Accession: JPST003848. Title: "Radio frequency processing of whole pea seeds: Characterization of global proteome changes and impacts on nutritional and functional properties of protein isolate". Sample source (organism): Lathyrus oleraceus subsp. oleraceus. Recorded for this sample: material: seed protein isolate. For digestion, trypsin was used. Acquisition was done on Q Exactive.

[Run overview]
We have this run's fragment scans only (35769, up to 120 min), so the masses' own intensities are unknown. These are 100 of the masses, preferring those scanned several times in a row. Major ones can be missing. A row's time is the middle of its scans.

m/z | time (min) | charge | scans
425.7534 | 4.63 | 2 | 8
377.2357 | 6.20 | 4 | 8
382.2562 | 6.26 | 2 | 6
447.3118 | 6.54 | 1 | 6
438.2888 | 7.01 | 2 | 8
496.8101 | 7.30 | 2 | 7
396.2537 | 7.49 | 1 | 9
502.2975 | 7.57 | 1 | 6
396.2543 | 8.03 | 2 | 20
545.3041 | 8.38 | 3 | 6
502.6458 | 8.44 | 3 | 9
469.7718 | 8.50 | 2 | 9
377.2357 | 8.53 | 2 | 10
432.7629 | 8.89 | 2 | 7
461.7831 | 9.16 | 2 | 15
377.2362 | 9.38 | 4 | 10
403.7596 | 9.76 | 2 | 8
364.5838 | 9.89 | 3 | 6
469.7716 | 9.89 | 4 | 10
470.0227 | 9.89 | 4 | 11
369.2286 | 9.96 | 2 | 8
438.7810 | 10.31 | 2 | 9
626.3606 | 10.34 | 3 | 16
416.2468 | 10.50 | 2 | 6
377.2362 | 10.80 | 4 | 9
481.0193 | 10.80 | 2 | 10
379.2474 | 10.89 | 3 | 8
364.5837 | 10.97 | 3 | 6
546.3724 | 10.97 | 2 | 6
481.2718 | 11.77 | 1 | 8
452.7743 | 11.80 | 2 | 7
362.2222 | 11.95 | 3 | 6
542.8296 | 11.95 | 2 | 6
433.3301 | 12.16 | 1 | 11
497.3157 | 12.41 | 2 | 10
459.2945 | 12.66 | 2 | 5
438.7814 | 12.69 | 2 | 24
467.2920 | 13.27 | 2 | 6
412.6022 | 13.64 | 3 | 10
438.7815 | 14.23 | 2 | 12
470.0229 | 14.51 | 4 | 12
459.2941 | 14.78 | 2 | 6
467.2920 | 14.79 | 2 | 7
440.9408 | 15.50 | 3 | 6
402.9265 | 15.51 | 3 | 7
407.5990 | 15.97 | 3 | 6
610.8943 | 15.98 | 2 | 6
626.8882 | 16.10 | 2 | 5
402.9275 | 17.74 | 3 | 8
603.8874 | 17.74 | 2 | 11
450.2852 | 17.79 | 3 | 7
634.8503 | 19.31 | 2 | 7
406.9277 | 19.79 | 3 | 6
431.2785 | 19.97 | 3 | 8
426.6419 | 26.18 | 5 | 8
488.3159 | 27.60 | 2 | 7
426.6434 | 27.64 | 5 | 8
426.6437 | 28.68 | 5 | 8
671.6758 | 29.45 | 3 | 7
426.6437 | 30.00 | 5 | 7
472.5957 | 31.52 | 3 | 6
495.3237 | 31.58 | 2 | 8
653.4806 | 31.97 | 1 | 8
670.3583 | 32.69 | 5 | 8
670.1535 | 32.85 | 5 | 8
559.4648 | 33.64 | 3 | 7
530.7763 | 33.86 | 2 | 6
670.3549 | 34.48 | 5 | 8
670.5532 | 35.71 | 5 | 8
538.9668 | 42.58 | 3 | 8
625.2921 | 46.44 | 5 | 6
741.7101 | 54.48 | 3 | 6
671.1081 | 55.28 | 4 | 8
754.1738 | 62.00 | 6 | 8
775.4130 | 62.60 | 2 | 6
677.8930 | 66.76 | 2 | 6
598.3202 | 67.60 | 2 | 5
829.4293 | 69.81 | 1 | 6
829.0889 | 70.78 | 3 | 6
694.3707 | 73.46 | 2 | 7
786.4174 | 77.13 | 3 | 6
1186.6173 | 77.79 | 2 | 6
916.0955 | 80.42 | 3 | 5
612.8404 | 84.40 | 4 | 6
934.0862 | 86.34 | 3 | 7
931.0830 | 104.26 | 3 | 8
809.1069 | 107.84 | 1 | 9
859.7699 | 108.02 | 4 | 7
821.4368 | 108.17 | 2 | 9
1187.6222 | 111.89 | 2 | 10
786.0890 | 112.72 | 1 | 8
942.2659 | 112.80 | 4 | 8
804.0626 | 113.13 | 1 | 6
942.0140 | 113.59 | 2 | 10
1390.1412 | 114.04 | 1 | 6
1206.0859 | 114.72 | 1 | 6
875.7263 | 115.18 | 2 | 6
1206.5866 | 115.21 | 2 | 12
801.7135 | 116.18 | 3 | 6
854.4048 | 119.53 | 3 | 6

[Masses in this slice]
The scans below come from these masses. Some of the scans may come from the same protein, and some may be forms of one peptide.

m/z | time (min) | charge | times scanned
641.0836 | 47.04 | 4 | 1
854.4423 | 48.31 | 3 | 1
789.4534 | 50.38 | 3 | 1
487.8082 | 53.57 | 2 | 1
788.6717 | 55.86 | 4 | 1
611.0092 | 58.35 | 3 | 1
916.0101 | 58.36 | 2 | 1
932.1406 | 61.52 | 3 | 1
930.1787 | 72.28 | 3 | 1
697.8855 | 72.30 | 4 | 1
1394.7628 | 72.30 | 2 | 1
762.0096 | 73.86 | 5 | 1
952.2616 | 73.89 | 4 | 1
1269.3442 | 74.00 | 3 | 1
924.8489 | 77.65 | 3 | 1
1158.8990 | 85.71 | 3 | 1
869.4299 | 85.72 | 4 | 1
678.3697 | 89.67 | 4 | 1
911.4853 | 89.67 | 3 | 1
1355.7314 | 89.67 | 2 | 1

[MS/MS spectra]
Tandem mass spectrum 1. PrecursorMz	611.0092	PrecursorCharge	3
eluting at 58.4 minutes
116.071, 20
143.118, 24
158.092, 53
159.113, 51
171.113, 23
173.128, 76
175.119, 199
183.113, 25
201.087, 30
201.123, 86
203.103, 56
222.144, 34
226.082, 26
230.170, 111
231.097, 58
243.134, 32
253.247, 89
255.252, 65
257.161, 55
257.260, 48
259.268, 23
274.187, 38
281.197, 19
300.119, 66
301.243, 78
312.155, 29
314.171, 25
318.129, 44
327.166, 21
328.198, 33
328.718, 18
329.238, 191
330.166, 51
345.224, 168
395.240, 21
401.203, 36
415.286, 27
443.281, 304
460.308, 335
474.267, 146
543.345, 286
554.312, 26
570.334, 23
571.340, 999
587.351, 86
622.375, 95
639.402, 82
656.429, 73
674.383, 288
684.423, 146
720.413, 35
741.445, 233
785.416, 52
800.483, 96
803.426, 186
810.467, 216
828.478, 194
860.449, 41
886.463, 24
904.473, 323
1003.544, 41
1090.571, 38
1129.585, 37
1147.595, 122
Fragment matches:
175.119: y1
274.187: y2
345.224: y3
474.267: y4
587.351: y5
674.383: y6
803.426: y7
904.473: y8
1003.544: y9
1090.571: y10
1147.595: y11
329.238: b1
443.281: b2
571.340: b3
684.423: b4
741.445: b5
828.478: b6
158.092: y1-NH3
257.161: y2-NH3
328.198: y3-NH3
785.416: y7-H2O
886.463: y8-H2O
1129.585: y11-H2O
554.312: b3-NH3
810.467: b6-H2O
301.243: a1
415.286: a2
543.345: a3
656.429: a4
800.483: a6
143.118: internal IG-CO
171.113: internal IG
173.128: internal VT-CO
183.113: internal VT-H2O
201.087: internal EA
201.123: internal VT
203.103: internal TE-CO
231.097: internal TE
243.134: internal IE
300.119: internal TES-H2O
312.155: internal VTE-H2O
314.171: internal IEA
318.129: internal TES
330.166: internal VTE
401.203: internal SIEA
230.170: whole tag
Rank 1: [+229.1629]-VNQIGSVTESIEAVR
Estimated confidence: 99%
Protein: phosphopyruvate hydratase (KIW84_031434, A0A9D4XT24)

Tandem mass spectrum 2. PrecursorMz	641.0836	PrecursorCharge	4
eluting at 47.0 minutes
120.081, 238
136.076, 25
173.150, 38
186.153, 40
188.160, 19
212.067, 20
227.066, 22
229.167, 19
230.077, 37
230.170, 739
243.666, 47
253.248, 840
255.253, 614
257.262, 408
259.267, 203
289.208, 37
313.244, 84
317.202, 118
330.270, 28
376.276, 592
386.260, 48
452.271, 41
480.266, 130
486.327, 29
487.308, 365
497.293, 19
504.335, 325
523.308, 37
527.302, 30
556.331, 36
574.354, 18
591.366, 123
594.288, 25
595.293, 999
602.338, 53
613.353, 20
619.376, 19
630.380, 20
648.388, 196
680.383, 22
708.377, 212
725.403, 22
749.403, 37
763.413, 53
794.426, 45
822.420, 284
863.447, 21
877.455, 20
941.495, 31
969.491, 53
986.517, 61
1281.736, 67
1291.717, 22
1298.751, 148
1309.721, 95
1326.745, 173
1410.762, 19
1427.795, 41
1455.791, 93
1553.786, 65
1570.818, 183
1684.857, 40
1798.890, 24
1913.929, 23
Fragment matches:
376.276: y1
504.335: y2
591.366: y3
648.388: y4
763.413: y5
877.455: y6
317.202: b1
480.266: b2
595.293: b3
708.377: b4
822.420: b5
969.491: b6
1326.745: b7
1455.791: b8
1570.818: b9
1684.857: b10
1798.890: b11
1913.929: b12
486.327: y2-H2O
487.308: y2-NH3
630.380: y4-H2O
1309.721: b7-NH3
1553.786: b9-NH3
289.208: a1
452.271: a2
680.383: a4
794.426: a5
941.495: a6
1298.751: a7
1427.795: a8
230.077: internal DN
602.338: internal K[+229.1629]ED
619.376: internal NFK[+229.1629]
749.403: internal FK[+229.1629]ED
120.081: F immonium
136.076: Y immonium
230.170: whole tag
Rank 1: [+229.1629]-SYDLNFK[+229.1629]EDNNDGSQK[+229.1629]
Estimated confidence: 99%
Protein: phosphopyruvate hydratase (KIW84_031434, A0A9D4XT24)

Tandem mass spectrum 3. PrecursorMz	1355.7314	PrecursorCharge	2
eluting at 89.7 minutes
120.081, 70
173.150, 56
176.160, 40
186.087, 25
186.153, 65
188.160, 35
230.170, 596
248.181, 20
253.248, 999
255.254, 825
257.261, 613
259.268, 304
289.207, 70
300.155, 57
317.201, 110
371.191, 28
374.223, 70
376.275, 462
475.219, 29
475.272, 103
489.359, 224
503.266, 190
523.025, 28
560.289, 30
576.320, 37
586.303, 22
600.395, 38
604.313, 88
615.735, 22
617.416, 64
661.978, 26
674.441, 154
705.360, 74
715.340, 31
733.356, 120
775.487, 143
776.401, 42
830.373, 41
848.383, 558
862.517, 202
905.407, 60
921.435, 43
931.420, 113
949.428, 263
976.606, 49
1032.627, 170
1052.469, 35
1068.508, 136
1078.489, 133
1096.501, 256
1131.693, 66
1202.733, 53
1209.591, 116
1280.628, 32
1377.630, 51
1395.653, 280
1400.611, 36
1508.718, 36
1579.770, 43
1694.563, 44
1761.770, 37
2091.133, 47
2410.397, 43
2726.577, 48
Fragment matches:
376.275: y1
489.359: y2
617.416: y3
674.441: y4
775.487: y5
862.517: y6
1032.627: y8
1131.693: y9
1202.733: y10
317.201: b1
374.223: b2
503.266: b3
604.313: b4
733.356: b5
848.383: b6
949.428: b7
1096.501: b8
1209.591: b9
1280.628: b10
1395.653: b11
1508.718: b12
1579.770: b13
600.395: y3-NH3
586.303: b4-H2O
715.340: b5-H2O
830.373: b6-H2O
931.420: b7-H2O
1078.489: b8-H2O
1377.630: b11-H2O
289.207: a1
475.272: a3
576.320: a4
705.360: a5
921.435: a7
1068.508: a8
186.087: internal GQ
300.155: internal IAD
371.191: internal ADLA
120.081: F immonium
230.170: whole tag
Rank 1: [+229.1629]-SGETEDTFIADLAVGLSTGQIK[+229.1629]
Estimated confidence: 99%
Protein: phosphopyruvate hydratase (KIW84_031434, A0A9D4XT24)

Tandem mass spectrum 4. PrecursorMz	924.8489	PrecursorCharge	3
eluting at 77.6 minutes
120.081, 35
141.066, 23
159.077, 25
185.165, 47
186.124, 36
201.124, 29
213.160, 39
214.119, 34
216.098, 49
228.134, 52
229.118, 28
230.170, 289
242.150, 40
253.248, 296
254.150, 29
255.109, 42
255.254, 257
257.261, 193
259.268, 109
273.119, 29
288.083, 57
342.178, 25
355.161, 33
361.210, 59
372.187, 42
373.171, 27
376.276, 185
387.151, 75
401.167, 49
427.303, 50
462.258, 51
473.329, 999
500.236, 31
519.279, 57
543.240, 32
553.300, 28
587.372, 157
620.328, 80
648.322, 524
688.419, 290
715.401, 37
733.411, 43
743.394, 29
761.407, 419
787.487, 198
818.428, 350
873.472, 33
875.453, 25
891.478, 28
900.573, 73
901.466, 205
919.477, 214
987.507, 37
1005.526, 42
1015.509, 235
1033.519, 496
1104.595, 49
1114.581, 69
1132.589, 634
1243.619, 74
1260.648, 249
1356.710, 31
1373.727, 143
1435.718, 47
Fragment matches:
376.276: y1
473.329: y2
587.372: y3
688.419: y4
787.487: y5
900.573: y6
361.210: b1
462.258: b2
519.279: b3
648.322: b4
761.407: b5
818.428: b6
919.477: b7
1033.519: b8
1132.589: b9
1260.648: b10
1373.727: b11
743.394: b5-H2O
901.466: b7-H2O
1015.509: b8-H2O
1114.581: b9-H2O
1243.619: b10-NH3
1356.710: b11-NH3
620.328: a4
733.411: a5
891.478: a7
1005.526: a8
1104.595: a9
141.066: internal TG-H2O
159.077: internal TG
185.165: internal IV-CO
186.124: internal NV-CO
201.124: internal VT
213.160: internal IV
214.119: internal NV
216.098: internal TN
228.134: internal VQ
229.118: internal DL
242.150: internal QI
255.109: internal GTN-H2O
273.119: internal GTN
288.083: internal GDD
342.178: internal NVQ
372.187: internal GTNV
387.151: internal VGDD
401.167: internal GDDL
230.170: whole tag
Rank 1: [+229.1629]-MTGEIGTNVQIVGDDLLVTNPK[+229.1629]
Estimated confidence: 99%
Protein: phosphopyruvate hydratase (KIW84_031434, A0A9D4XT24)

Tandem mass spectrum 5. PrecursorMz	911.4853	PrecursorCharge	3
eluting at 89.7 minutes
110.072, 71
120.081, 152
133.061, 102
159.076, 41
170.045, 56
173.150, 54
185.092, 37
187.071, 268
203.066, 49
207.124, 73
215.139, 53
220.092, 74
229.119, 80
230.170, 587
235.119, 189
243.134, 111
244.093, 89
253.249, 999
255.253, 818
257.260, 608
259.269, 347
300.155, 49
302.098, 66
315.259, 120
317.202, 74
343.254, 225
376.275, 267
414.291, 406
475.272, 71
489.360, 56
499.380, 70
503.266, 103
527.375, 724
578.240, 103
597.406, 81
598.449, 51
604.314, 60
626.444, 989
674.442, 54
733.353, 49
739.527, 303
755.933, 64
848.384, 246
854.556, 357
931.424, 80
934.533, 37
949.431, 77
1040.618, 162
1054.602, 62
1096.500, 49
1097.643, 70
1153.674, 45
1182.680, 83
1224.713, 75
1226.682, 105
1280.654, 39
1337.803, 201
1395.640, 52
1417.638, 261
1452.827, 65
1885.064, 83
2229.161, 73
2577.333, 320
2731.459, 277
Fragment matches: no ion series assigned
Rank 1: unknown

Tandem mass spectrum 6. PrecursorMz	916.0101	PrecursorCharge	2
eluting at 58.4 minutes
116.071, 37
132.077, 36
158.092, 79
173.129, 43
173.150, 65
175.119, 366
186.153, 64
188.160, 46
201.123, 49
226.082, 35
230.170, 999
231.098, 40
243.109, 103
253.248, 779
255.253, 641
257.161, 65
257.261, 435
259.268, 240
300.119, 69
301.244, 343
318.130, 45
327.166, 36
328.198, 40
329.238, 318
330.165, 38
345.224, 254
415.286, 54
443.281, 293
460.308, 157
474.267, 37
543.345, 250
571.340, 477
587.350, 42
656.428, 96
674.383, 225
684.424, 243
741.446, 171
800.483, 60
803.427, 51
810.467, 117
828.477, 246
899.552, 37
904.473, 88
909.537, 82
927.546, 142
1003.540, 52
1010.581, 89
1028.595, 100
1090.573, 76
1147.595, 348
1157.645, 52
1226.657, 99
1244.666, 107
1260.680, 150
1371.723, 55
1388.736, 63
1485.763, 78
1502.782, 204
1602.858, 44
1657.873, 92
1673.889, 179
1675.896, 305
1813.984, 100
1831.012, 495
The same neutral mass as scan 1, in a different charge state and at about the same time. The peaks in common include that scan's y4, y5, y6, y7, y8, y9, y10 and y11.
Fragment matches:
175.119: y1
345.224: y3
474.267: y4
587.350: y5
674.383: y6
803.427: y7
904.473: y8
1003.540: y9
1090.573: y10
1147.595: y11
1260.680: y12
1388.736: y13
1502.782: y14
329.238: b1
443.281: b2
571.340: b3
684.424: b4
741.446: b5
828.477: b6
927.546: b7
1028.595: b8
1157.645: b9
1244.666: b10
158.092: y1-NH3
257.161: y2-NH3
328.198: y3-NH3
1371.723: y13-NH3
1485.763: y14-NH3
810.467: b6-H2O
909.537: b7-H2O
1010.581: b8-H2O
1226.657: b10-H2O
301.244: a1
415.286: a2
543.345: a3
656.428: a4
800.483: a6
899.552: a7
1831.012: parent
173.129: internal VT-CO
201.123: internal VT
231.098: internal TE
243.109: internal NQ
300.119: internal TES-H2O
318.130: internal TES
330.165: internal VTE
230.170: whole tag
Rank 1: [+229.1629]-VNQIGSVTESIEAVR
Estimated confidence: 99%
Protein: phosphopyruvate hydratase (KIW84_031434, A0A9D4XT24)

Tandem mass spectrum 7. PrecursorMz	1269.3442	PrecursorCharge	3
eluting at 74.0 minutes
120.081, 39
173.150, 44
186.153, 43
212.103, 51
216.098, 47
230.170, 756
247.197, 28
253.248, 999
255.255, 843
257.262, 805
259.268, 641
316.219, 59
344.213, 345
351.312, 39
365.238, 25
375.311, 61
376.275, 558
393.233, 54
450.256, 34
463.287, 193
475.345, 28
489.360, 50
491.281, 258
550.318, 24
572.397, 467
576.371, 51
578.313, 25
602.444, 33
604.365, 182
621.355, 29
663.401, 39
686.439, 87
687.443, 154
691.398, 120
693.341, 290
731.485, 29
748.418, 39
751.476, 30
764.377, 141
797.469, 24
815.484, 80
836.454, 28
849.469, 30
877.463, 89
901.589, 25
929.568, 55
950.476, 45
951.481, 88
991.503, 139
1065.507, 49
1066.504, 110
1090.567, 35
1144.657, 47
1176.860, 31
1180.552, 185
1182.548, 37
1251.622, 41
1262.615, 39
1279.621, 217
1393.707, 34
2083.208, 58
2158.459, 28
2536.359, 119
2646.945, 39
Fragment matches:
376.275: y1
489.360: y2
602.444: y3
731.485: y4
901.589: y6
751.476: y9 2+
2083.208: y14
393.233: b1
450.256: b2
578.313: b3
693.341: b4
764.377: b5
877.463: b6
991.503: b7
1090.567: b8
1262.615: b10
365.238: a1
550.318: a3
849.469: a6
120.081: F immonium
230.170: whole tag
Rank 1: [+229.1629]-YGQDAINVGDEGGFAPNIQENK[+229.1629]EGLELLK[+229.1629]
Estimated confidence: 99%
Protein: phosphopyruvate hydratase (KIW84_031434, A0A9D4XT24)

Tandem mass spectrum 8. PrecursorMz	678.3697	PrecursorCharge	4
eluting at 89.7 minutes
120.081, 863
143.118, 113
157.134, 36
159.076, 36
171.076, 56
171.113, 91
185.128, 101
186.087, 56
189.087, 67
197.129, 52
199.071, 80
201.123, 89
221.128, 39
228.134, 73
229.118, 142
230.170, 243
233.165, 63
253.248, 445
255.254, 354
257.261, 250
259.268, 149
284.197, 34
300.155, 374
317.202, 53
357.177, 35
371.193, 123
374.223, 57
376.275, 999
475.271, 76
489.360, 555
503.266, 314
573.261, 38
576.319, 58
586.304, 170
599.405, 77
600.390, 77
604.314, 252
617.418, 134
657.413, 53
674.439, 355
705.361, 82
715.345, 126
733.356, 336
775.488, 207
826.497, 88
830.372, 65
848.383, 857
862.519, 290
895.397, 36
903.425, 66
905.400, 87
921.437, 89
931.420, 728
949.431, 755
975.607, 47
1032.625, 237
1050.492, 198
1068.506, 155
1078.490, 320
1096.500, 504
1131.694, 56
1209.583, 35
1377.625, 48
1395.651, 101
Same neutral mass as scan 3, at another charge and at about the same time. Recurring here: scan 3's y1, y2, y3, y4, y5, y6, y8 and y9.
Fragment matches:
376.275: y1
489.360: y2
617.418: y3
674.439: y4
775.488: y5
862.519: y6
975.607: y7
1032.625: y8
1131.694: y9
317.202: b1
374.223: b2
503.266: b3
604.314: b4
733.356: b5
848.383: b6
949.431: b7
1096.500: b8
1209.583: b9
1395.651: b11
599.405: y3-H2O
600.390: y3-NH3
657.413: y4-NH3
586.304: b4-H2O
715.345: b5-H2O
830.372: b6-H2O
931.420: b7-H2O
1078.490: b8-H2O
1377.625: b11-H2O
475.271: a3
576.319: a4
705.361: a5
921.437: a7
1068.506: a8
143.118: internal AV-CO
157.134: internal IA-CO
159.076: internal TG
171.076: internal ST-H2O
171.113: internal AV
185.128: internal IA
186.087: internal GQ
189.087: internal ST
201.123: internal LS
228.134: internal AVG
229.118: internal DL
284.197: internal LAV
300.155: internal IAD
371.193: internal ADLA
120.081: F immonium
230.170: whole tag
Rank 1: [+229.1629]-SGETEDTFIADLAVGLSTGQIK[+229.1629]
Estimated confidence: 99%
Protein: phosphopyruvate hydratase (KIW84_031434, A0A9D4XT24)

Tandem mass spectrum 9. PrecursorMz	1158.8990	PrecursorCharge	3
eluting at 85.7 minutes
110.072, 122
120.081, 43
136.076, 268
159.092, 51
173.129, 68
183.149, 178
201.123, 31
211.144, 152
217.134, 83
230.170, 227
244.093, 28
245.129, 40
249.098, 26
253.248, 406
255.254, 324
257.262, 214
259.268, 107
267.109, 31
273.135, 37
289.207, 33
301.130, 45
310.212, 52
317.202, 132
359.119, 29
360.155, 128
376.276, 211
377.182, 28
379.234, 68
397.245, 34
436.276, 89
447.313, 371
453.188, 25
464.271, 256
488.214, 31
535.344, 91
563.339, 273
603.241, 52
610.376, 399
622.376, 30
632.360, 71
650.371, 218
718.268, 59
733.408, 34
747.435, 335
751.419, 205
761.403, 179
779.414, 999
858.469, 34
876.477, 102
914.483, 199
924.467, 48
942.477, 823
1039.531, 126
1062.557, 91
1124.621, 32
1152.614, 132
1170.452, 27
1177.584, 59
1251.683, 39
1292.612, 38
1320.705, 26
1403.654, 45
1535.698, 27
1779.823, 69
Fragment matches:
376.276: y1
447.313: y2
610.376: y3
747.435: y4
876.477: y5
1062.557: y6
1177.584: y7
1292.612: y8
1535.698: y10
1779.823: y12
317.202: b1
464.271: b2
563.339: b3
650.371: b4
779.414: b5
942.477: b6
1039.531: b7
1152.614: b8
1251.683: b9
858.469: y5-H2O
1403.654: y9-NH3
632.360: b4-H2O
761.403: b5-H2O
924.467: b6-H2O
1320.705: b10-H2O
289.207: a1
436.276: a2
535.344: a3
622.376: a4
751.419: a5
914.483: a6
1124.621: a8
173.129: internal SI-CO
183.149: internal PI-CO
201.123: internal SI
211.144: internal PI
217.134: internal PF-CO
244.093: internal DQ
245.129: internal PF
249.098: internal EH-H2O
267.109: internal EH
273.135: internal HY-CO
301.130: internal HY
310.212: internal PIV
359.119: internal DQD
360.155: internal DPF
397.245: internal PIVS
453.188: internal WEH
488.214: internal PFDQ
603.241: internal PFDQD
718.268: internal PFDQDD
110.072: H immonium
120.081: F immonium
136.076: Y immonium
159.092: W immonium
230.170: whole tag
Rank 1: [+229.1629]-SFVSEYPIVSIEDPFDQDDWEHYAK[+229.1629]
Estimated confidence: 99%
Protein: phosphopyruvate hydratase (KIW84_031434, A0A9D4XT24)

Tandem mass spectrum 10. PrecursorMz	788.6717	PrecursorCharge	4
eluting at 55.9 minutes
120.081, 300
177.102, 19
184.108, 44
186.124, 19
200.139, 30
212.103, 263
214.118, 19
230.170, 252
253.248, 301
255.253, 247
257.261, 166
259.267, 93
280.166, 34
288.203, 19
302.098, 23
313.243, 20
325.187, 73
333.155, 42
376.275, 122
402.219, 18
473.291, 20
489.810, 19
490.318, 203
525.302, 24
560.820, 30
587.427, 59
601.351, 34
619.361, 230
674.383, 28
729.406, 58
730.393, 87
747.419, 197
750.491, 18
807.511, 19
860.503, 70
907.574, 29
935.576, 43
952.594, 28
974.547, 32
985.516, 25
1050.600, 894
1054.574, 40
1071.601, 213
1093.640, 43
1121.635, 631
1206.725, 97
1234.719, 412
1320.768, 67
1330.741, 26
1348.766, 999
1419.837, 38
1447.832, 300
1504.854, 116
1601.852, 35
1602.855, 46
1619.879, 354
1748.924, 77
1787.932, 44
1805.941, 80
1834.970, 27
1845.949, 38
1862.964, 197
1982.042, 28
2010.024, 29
Fragment matches:
376.275: y1
490.318: y2
619.361: y3
747.419: y4
860.503: y5
974.547: y6
1071.601: y7
587.427: b1
750.491: b2
807.511: b3
935.576: b4
1050.600: b5
1121.635: b6
1234.719: b7
1348.766: b8
1447.832: b9
1504.854: b10
1619.879: b11
1748.924: b12
1805.941: b13
1862.964: b14
2010.024: b15
473.291: y2-NH3
601.351: y3-H2O
729.406: y4-H2O
730.393: y4-NH3
1054.574: y7-NH3
1330.741: b8-H2O
1602.855: b11-NH3
1787.932: b13-H2O
1845.949: b14-NH3
907.574: a4
1093.640: a6
1206.725: a7
1320.768: a8
1419.837: a9
1834.970: a14
1982.042: a15
184.108: internal PN-CO
186.124: internal NV-CO
212.103: internal PN
214.118: internal NV
302.098: internal GDE
325.187: internal PNI
333.155: internal GGFA
120.081: F immonium
230.170: whole tag
Rank 1: [+229.1629]-K[+229.1629]YGQDAINVGDEGGFAPNIQENK[+229.1629]
Estimated confidence: 99%
Protein: phosphopyruvate hydratase (KIW84_031434, A0A9D4XT24)

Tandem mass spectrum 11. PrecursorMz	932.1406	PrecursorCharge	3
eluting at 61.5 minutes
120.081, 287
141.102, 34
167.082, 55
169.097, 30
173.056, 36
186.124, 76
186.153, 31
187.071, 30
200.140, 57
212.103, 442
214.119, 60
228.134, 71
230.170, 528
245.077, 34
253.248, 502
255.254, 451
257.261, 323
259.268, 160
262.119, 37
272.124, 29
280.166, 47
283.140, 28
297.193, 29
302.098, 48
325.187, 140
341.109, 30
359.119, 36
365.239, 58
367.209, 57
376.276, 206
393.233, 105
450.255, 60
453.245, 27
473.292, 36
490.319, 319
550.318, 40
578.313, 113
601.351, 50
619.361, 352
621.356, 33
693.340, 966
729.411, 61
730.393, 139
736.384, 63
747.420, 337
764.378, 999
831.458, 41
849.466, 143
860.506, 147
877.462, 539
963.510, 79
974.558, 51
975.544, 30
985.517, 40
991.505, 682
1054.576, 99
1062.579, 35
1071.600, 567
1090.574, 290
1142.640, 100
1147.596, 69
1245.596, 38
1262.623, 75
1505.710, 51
Compared with scan 10, this peptide measures about 357.26 Da lighter. The peaks in common include scan 10's y1, y2, y3, y4, y5 and y7. Moved by the same mass: scan 10's b2 to 393.233 (b1 here), b3 to 450.255 (b2 here), b4 to 578.313 (b3 here), b5 to 693.340 (b4 here), b6 to 764.378 (b5 here).
Fragment matches:
376.276: y1
490.319: y2
619.361: y3
747.420: y4
860.506: y5
1071.600: y7
1142.640: y8
393.233: b1
450.255: b2
578.313: b3
693.340: b4
764.378: b5
877.462: b6
991.505: b7
1090.574: b8
1147.596: b9
1262.623: b10
1505.710: b13
473.292: y2-NH3
601.351: y3-H2O
729.411: y4-H2O
730.393: y4-NH3
1054.576: y7-NH3
1245.596: b10-NH3
365.239: a1
550.318: a3
736.384: a5
849.466: a6
963.510: a7
1062.579: a8
141.102: internal AP-CO
169.097: internal AP
173.056: internal GD
186.124: internal NV-CO
187.071: internal DA
200.140: internal IN-CO
212.103: internal PN
214.119: internal NV
228.134: internal IN
245.077: internal DE
262.119: internal GGF
272.124: internal VGD
283.140: internal APN
302.098: internal GDE
325.187: internal PNI
359.119: internal GDEG
453.245: internal PNIQ
120.081: F immonium
230.170: whole tag
Rank 1: [+229.1629]-YGQDAINVGDEGGFAPNIQENK[+229.1629]
Estimated confidence: 99%
Protein: phosphopyruvate hydratase (KIW84_031434, A0A9D4XT24)

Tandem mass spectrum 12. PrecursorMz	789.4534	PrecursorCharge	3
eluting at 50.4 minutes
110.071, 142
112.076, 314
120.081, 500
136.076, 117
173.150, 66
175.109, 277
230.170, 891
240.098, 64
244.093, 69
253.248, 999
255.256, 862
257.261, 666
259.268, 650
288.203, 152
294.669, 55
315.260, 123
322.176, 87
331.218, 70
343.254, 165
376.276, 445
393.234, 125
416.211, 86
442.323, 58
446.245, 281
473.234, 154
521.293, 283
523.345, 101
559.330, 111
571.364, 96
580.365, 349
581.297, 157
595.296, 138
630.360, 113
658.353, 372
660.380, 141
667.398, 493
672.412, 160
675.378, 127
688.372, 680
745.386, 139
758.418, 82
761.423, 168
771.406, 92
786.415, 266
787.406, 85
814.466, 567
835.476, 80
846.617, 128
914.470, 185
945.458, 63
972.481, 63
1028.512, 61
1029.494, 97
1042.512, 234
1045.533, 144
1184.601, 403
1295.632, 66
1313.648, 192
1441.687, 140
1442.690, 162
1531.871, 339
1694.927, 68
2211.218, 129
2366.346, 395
Fragment matches:
376.276: y1
846.617: y3
1531.871: y10
1694.927: y11
343.254: b1
442.323: b2
571.364: b3
672.412: b4
835.476: b5
315.260: a1
2366.346: parent
136.076: Y immonium
230.170: whole tag
Rank 1: [+229.1629]-IVETYPAGEESDLK[+229.1629]K[+229.1629]
Estimated confidence: 90%
Protein: Peptidase M16C associated domain-containing protein (KIW84_046508, A0A9D4XR61)

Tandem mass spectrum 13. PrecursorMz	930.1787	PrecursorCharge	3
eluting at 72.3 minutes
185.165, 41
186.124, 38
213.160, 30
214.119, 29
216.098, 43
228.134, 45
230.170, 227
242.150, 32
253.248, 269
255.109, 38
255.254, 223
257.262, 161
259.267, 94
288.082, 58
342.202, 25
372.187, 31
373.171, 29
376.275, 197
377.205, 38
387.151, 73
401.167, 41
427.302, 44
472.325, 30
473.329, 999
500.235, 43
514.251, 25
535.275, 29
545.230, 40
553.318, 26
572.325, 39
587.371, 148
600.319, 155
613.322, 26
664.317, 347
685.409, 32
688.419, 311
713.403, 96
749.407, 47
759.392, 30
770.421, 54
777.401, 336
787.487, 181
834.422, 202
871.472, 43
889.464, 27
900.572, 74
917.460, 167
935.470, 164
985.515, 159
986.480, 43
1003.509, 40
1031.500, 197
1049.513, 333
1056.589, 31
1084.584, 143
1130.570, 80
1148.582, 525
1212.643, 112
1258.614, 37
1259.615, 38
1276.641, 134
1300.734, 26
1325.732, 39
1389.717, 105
Relative to scan 4, this peptide measures about 15.99 Da heavier. Shared peaks include that scan's y1, y2, y3, y4, y5 and y6. Moved by the same mass: that scan's b1 to 377.205, b3 to 535.275, b4 to 664.317, b5 to 777.401, b6 to 834.422.
Fragment matches:
376.275: y1
473.329: y2
587.371: y3
688.419: y4
787.487: y5
900.572: y6
1300.734: y10
377.205: b1
535.275: b3
664.317: b4
777.401: b5
834.422: b6
935.470: b7
1049.513: b8
1148.582: b9
1276.641: b10
1389.717: b11
600.319: b4-CH4SO
713.403: b5-CH4SO
759.392: b5-H2O
770.421: b6-CH4SO
871.472: b7-CH4SO
917.460: b7-H2O
985.515: b8-CH4SO
1031.500: b8-H2O
1084.584: b9-CH4SO
1130.570: b9-H2O
1212.643: b10-CH4SO
1259.615: b10-NH3
1325.732: b11-CH4SO
749.407: a5
185.165: internal IV-CO
186.124: internal NV-CO
213.160: internal IV
214.119: internal NV
216.098: internal TN
228.134: internal VQ
242.150: internal QI
288.082: internal GDD
342.202: internal DLL
372.187: internal GTNV
387.151: internal VGDD
401.167: internal GDDL
230.170: whole tag
Rank 1: [+229.1629]-M[+15.9949]TGEIGTNVQIVGDDLLVTNPK[+229.1629]
Estimated confidence: 99%
Protein: phosphopyruvate hydratase (KIW84_031434, A0A9D4XT24)

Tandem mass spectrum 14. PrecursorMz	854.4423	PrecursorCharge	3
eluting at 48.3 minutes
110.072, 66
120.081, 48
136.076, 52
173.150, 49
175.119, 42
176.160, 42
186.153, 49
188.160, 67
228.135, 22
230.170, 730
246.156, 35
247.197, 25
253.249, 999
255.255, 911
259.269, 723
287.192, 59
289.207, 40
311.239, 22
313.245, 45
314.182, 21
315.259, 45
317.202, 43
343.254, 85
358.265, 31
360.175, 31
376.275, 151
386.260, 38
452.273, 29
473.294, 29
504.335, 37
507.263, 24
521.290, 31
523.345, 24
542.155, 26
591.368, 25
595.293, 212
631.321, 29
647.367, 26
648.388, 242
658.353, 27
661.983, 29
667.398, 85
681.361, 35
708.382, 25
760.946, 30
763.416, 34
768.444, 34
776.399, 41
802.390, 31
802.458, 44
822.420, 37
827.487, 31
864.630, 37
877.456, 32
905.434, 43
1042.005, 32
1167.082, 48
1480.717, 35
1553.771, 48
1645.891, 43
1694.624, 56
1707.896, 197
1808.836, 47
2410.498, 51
Same neutral mass as scan 2, in a different charge state. Recurring here: that scan's b4, b5, y1, y2, y3, y4, y5 and y6.
Fragment matches:
376.275: y1
504.335: y2
591.368: y3
648.388: y4
763.416: y5
877.456: y6
317.202: b1
595.293: b3
708.382: b4
822.420: b5
358.265: y1-H2O
289.207: a1
452.273: a2
120.081: F immonium
136.076: Y immonium
230.170: whole tag
Rank 1: [+229.1629]-SYDLNFK[+229.1629]EDNNDGSQK[+229.1629]
Estimated confidence: 99%
Protein: phosphopyruvate hydratase (KIW84_031434, A0A9D4XT24)

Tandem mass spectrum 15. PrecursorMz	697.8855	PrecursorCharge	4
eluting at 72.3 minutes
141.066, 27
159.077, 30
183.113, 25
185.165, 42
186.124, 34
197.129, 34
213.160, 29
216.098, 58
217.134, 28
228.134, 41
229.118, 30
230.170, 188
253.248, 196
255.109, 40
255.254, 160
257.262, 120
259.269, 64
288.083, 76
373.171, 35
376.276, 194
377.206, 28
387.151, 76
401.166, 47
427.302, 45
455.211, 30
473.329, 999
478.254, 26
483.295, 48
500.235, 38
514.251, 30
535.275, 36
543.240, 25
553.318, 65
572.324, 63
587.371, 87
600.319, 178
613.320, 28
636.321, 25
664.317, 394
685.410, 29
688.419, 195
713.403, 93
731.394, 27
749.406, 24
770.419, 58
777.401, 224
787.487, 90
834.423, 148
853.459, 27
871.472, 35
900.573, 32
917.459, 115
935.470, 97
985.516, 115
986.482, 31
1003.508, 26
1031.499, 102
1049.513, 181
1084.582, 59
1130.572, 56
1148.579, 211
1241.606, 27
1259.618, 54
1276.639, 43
Same neutral mass as scan 13, at another charge and at about the same time. The peaks in common include scan 13's b9, b10, y1, y2, y3, y4, y5 and y6.
Fragment matches:
376.276: y1
473.329: y2
587.371: y3
688.419: y4
787.487: y5
900.573: y6
377.206: b1
478.254: b2
535.275: b3
664.317: b4
777.401: b5
834.423: b6
935.470: b7
1049.513: b8
1148.579: b9
1276.639: b10
600.319: b4-CH4SO
713.403: b5-CH4SO
871.472: b7-CH4SO
917.459: b7-H2O
985.516: b8-CH4SO
1031.499: b8-H2O
1084.582: b9-CH4SO
1130.572: b9-H2O
1259.618: b10-NH3
636.321: a4
749.406: a5
141.066: internal TG-H2O
159.077: internal TG
185.165: internal IV-CO
213.160: internal IV
216.098: internal TN
228.134: internal VQ
229.118: internal DL
288.083: internal GDD
387.151: internal VGDD
401.166: internal GDDL
230.170: whole tag
Rank 1: [+229.1629]-M[+15.9949]TGEIGTNVQIVGDDLLVTNPK[+229.1629]
Estimated confidence: 99%
Protein: phosphopyruvate hydratase (KIW84_031434, A0A9D4XT24)

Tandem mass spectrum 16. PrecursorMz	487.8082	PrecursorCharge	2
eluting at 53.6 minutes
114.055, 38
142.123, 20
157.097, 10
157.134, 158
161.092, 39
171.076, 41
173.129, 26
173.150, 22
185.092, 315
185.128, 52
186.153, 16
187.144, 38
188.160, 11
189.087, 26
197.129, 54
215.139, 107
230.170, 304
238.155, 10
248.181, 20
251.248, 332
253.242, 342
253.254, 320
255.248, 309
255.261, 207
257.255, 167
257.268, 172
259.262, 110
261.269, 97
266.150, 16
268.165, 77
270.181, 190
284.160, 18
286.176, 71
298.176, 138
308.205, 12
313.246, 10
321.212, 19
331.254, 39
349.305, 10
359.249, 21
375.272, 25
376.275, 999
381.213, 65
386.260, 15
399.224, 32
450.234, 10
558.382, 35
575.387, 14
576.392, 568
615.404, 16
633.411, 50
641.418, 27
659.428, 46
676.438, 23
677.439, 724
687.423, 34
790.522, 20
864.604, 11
Fragment matches:
376.275: y1
576.392: y3
677.439: y4
790.522: y5
114.055: b1
185.092: b2
298.176: b3
399.224: b4
359.249: y1-NH3
558.382: y3-H2O
659.428: y4-H2O
381.213: b4-H2O
157.097: a2
270.181: a3
157.134: internal AI-CO
161.092: internal TS-CO
171.076: internal TS-H2O
185.128: internal AI
187.144: internal IT-CO
189.087: internal TS
197.129: internal IT-H2O
215.139: internal IT
268.165: internal AIT-H2O
286.176: internal AIT
230.170: whole tag
Rank 1: [+42.0106]-AAITSIK[+229.1629]
Estimated confidence: 99%
Protein: phosphopyruvate hydratase (KIW84_031434, A0A9D4XT24)

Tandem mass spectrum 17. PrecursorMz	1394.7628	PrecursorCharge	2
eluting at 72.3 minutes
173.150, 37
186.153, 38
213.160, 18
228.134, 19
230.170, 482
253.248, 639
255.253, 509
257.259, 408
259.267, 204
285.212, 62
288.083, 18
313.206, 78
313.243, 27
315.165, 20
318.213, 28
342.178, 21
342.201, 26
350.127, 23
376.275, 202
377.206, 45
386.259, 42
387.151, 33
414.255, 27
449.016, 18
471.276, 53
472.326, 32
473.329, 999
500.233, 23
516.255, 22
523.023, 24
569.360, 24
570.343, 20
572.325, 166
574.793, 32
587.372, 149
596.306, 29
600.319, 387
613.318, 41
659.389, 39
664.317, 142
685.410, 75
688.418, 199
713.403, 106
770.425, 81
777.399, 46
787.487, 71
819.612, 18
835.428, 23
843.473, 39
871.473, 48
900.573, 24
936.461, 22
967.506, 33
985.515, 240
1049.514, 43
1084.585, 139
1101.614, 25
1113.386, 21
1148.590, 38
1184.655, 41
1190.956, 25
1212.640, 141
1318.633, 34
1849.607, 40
The same neutral mass as scan 15, at another charge and at about the same time. Recurring here: scan 15's b8, b9, y1, y2, y3, y4, y5 and y6.
Fragment matches:
376.275: y1
473.329: y2
587.372: y3
688.418: y4
787.487: y5
900.573: y6
377.206: b1
664.317: b4
777.399: b5
1049.514: b8
1148.590: b9
569.360: y3-H2O
570.343: y3-NH3
414.255: b2-CH4SO
471.276: b3-CH4SO
600.319: b4-CH4SO
713.403: b5-CH4SO
770.425: b6-CH4SO
871.473: b7-CH4SO
985.515: b8-CH4SO
1084.585: b9-CH4SO
1212.640: b10-CH4SO
288.083: internal GDD
315.165: internal TNV
342.178: internal NVQ
342.201: internal DLL
387.151: internal VGDD
230.170: whole tag
Rank 1: [+229.1629]-M[+15.9949]TGEIGTNVQIVGDDLLVTNPK[+229.1629]
Estimated confidence: 99%
Protein: phosphopyruvate hydratase (KIW84_031434, A0A9D4XT24)

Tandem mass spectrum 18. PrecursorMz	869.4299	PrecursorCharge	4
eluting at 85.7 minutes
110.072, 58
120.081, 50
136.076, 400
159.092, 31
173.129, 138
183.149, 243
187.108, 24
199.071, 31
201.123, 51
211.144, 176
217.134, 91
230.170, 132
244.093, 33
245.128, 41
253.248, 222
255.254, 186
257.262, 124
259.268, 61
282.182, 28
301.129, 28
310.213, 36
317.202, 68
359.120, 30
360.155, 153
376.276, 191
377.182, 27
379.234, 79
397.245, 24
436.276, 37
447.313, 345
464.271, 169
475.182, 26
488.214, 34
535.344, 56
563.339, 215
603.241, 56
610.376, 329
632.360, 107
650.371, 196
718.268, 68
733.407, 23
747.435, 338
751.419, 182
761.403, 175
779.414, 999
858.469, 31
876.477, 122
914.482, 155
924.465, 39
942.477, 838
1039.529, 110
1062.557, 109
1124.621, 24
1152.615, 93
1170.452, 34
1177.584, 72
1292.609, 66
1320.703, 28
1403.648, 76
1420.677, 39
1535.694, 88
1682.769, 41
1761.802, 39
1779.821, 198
The same neutral mass as scan 9, at another charge and at about the same time. The peaks in common include scan 9's y3, y4, y5, y6, y7, y8, y10 and y12.
Fragment matches:
376.276: y1
447.313: y2
610.376: y3
747.435: y4
876.477: y5
1062.557: y6
1177.584: y7
1292.609: y8
1420.677: y9
1535.694: y10
1682.769: y11
1779.821: y12
317.202: b1
464.271: b2
563.339: b3
650.371: b4
779.414: b5
942.477: b6
1039.529: b7
1152.615: b8
858.469: y5-H2O
1403.648: y9-NH3
1761.802: y12-H2O
632.360: b4-H2O
761.403: b5-H2O
924.465: b6-H2O
1320.703: b10-H2O
436.276: a2
535.344: a3
751.419: a5
914.482: a6
1124.621: a8
173.129: internal SI-CO
183.149: internal PI-CO
187.108: internal VS
201.123: internal SI
211.144: internal PI
217.134: internal PF-CO
244.093: internal DQ
245.128: internal PF
301.129: internal HY
310.213: internal PIV
359.120: internal DQD
360.155: internal DPF
397.245: internal PIVS
475.182: internal DPFD
488.214: internal PFDQ
603.241: internal PFDQD
718.268: internal PFDQDD
110.072: H immonium
120.081: F immonium
136.076: Y immonium
159.092: W immonium
230.170: whole tag
Rank 1: [+229.1629]-SFVSEYPIVSIEDPFDQDDWEHYAK[+229.1629]
Estimated confidence: 99%
Protein: phosphopyruvate hydratase (KIW84_031434, A0A9D4XT24)

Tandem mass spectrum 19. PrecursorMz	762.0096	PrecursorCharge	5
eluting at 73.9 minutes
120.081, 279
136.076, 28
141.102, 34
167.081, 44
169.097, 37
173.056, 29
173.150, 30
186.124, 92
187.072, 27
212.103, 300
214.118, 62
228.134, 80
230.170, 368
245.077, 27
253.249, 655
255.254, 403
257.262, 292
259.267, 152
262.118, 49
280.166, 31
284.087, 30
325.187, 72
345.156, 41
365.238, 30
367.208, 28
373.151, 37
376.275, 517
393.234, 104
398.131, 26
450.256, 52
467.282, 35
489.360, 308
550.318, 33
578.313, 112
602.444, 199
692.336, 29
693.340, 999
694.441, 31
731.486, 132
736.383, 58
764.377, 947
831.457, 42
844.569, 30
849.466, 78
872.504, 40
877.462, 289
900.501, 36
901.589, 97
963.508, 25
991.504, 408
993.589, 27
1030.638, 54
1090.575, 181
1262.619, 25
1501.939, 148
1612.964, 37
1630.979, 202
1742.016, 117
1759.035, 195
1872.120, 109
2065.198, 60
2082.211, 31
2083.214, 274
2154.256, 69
Same neutral mass as scan 7, at another charge and at about the same time. The peaks in common include scan 7's b8, b10, y1, y2, y3, y4, y6 and y14.
Fragment matches:
376.275: y1
489.360: y2
602.444: y3
731.486: y4
844.569: y5
901.589: y6
1030.638: y7
1501.939: y9
1630.979: y10
1759.035: y11
1872.120: y12
993.589: y13 2+
2083.214: y14
2154.256: y15
393.234: b1
450.256: b2
578.313: b3
693.340: b4
764.377: b5
877.462: b6
991.504: b7
1090.575: b8
1262.619: b10
1612.964: y10-H2O
1742.016: y11-NH3
2065.198: y14-H2O
365.238: a1
550.318: a3
736.383: a5
849.466: a6
963.508: a7
141.102: internal AP-CO
169.097: internal AP
173.056: internal GD
186.124: internal NV-CO
187.072: internal DA
212.103: internal PN
214.118: internal NV
228.134: internal IN
245.077: internal DE
262.118: internal GGF
325.187: internal PNI
120.081: F immonium
136.076: Y immonium
230.170: whole tag
Rank 1: [+229.1629]-YGQDAINVGDEGGFAPNIQENK[+229.1629]EGLELLK[+229.1629]
Estimated confidence: 99%
Protein: phosphopyruvate hydratase (KIW84_031434, A0A9D4XT24)

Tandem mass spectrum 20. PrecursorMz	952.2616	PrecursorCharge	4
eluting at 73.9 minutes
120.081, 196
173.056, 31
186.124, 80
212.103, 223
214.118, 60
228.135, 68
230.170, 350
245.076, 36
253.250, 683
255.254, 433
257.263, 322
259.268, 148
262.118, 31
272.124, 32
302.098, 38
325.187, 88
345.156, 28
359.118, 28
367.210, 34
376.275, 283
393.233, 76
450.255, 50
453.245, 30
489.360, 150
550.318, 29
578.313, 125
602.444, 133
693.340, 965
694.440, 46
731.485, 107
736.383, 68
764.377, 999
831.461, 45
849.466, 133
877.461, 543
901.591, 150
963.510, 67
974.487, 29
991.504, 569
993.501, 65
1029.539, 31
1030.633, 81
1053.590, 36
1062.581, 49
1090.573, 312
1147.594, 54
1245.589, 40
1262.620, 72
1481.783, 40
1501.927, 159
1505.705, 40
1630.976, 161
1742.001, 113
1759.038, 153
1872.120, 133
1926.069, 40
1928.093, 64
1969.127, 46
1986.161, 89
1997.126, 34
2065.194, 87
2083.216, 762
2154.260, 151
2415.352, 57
The same neutral mass as scan 19, at another charge and at about the same time. Recurring here: that scan's y6, y7, y9, y10, y11, y12, y14 and y15.
Fragment matches:
376.275: y1
489.360: y2
602.444: y3
731.485: y4
901.591: y6
1030.633: y7
1501.927: y9
1630.976: y10
1759.038: y11
1872.120: y12
1986.161: y13
2083.216: y14
2154.260: y15
2415.352: y18
393.233: b1
450.255: b2
578.313: b3
693.340: b4
764.377: b5
877.461: b6
991.504: b7
1090.573: b8
1147.594: b9
1262.620: b10
1505.705: b13
1742.001: y11-NH3
1969.127: y13-NH3
2065.194: y14-H2O
1245.589: b10-NH3
550.318: a3
736.383: a5
849.466: a6
963.510: a7
1062.581: a8
173.056: internal GD
186.124: internal NV-CO
212.103: internal PN
214.118: internal NV
228.135: internal IN
245.076: internal DE
262.118: internal GGF
272.124: internal VGD
302.098: internal GDE
325.187: internal PNI
359.118: internal GDEG
453.245: internal PNIQ
120.081: F immonium
230.170: whole tag
Rank 1: [+229.1629]-YGQDAINVGDEGGFAPNIQENK[+229.1629]EGLELLK[+229.1629]
Estimated confidence: 99%
Protein: phosphopyruvate hydratase (KIW84_031434, A0A9D4XT24)

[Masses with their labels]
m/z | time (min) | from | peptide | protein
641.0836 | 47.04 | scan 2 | [+229.1629]-SYDLNFK[+229.1629]EDNNDGSQK[+229.1629] | phosphopyruvate hydratase (A0A9D4XT24)
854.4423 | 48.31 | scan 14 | [+229.1629]-SYDLNFK[+229.1629]EDNNDGSQK[+229.1629] | phosphopyruvate hydratase (A0A9D4XT24)
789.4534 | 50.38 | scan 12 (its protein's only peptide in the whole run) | [+229.1629]-IVETYPAGEESDLK[+229.1629]K[+229.1629] | Peptidase M16C associated domain-containing protein (A0A9D4XR61) (rests on one peptide)
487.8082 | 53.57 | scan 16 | [+42.0106]-AAITSIK[+229.1629] | phosphopyruvate hydratase (A0A9D4XT24)
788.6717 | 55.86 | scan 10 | [+229.1629]-K[+229.1629]YGQDAINVGDEGGFAPNIQENK[+229.1629] | phosphopyruvate hydratase (A0A9D4XT24)
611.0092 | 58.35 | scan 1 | [+229.1629]-VNQIGSVTESIEAVR | phosphopyruvate hydratase (A0A9D4XT24)
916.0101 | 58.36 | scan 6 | [+229.1629]-VNQIGSVTESIEAVR | phosphopyruvate hydratase (A0A9D4XT24)
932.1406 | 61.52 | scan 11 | [+229.1629]-YGQDAINVGDEGGFAPNIQENK[+229.1629] | phosphopyruvate hydratase (A0A9D4XT24)
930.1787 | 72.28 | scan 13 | [+229.1629]-M[+15.9949]TGEIGTNVQIVGDDLLVTNPK[+229.1629] | phosphopyruvate hydratase (A0A9D4XT24)
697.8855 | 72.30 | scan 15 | [+229.1629]-M[+15.9949]TGEIGTNVQIVGDDLLVTNPK[+229.1629] | phosphopyruvate hydratase (A0A9D4XT24)
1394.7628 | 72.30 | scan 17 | [+229.1629]-M[+15.9949]TGEIGTNVQIVGDDLLVTNPK[+229.1629] | phosphopyruvate hydratase (A0A9D4XT24)
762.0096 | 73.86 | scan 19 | [+229.1629]-YGQDAINVGDEGGFAPNIQENK[+229.1629]EGLELLK[+229.1629] | phosphopyruvate hydratase (A0A9D4XT24)
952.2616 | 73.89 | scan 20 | [+229.1629]-YGQDAINVGDEGGFAPNIQENK[+229.1629]EGLELLK[+229.1629] | phosphopyruvate hydratase (A0A9D4XT24)
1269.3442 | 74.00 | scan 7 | [+229.1629]-YGQDAINVGDEGGFAPNIQENK[+229.1629]EGLELLK[+229.1629] | phosphopyruvate hydratase (A0A9D4XT24)
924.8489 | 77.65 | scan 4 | [+229.1629]-MTGEIGTNVQIVGDDLLVTNPK[+229.1629] | phosphopyruvate hydratase (A0A9D4XT24)
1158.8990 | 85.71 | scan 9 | [+229.1629]-SFVSEYPIVSIEDPFDQDDWEHYAK[+229.1629] | phosphopyruvate hydratase (A0A9D4XT24)
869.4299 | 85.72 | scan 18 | [+229.1629]-SFVSEYPIVSIEDPFDQDDWEHYAK[+229.1629] | phosphopyruvate hydratase (A0A9D4XT24)
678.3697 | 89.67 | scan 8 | [+229.1629]-SGETEDTFIADLAVGLSTGQIK[+229.1629] | phosphopyruvate hydratase (A0A9D4XT24)
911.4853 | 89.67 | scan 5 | unknown | -
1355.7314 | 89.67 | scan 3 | [+229.1629]-SGETEDTFIADLAVGLSTGQIK[+229.1629] | phosphopyruvate hydratase (A0A9D4XT24)

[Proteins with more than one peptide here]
- Scans 1, 2, 3, 4, 6, 7, 8, 9, 10, 11, 13, 14, 15, 16, 17, 18, 19 and 20: 9 peptides of phosphopyruvate hydratase (KIW84_031434, A0A9D4XT24). These scans cover residues 2-8, 204-233, 262-277, 289-335, 353-367 and 382-403 of its 444 residues.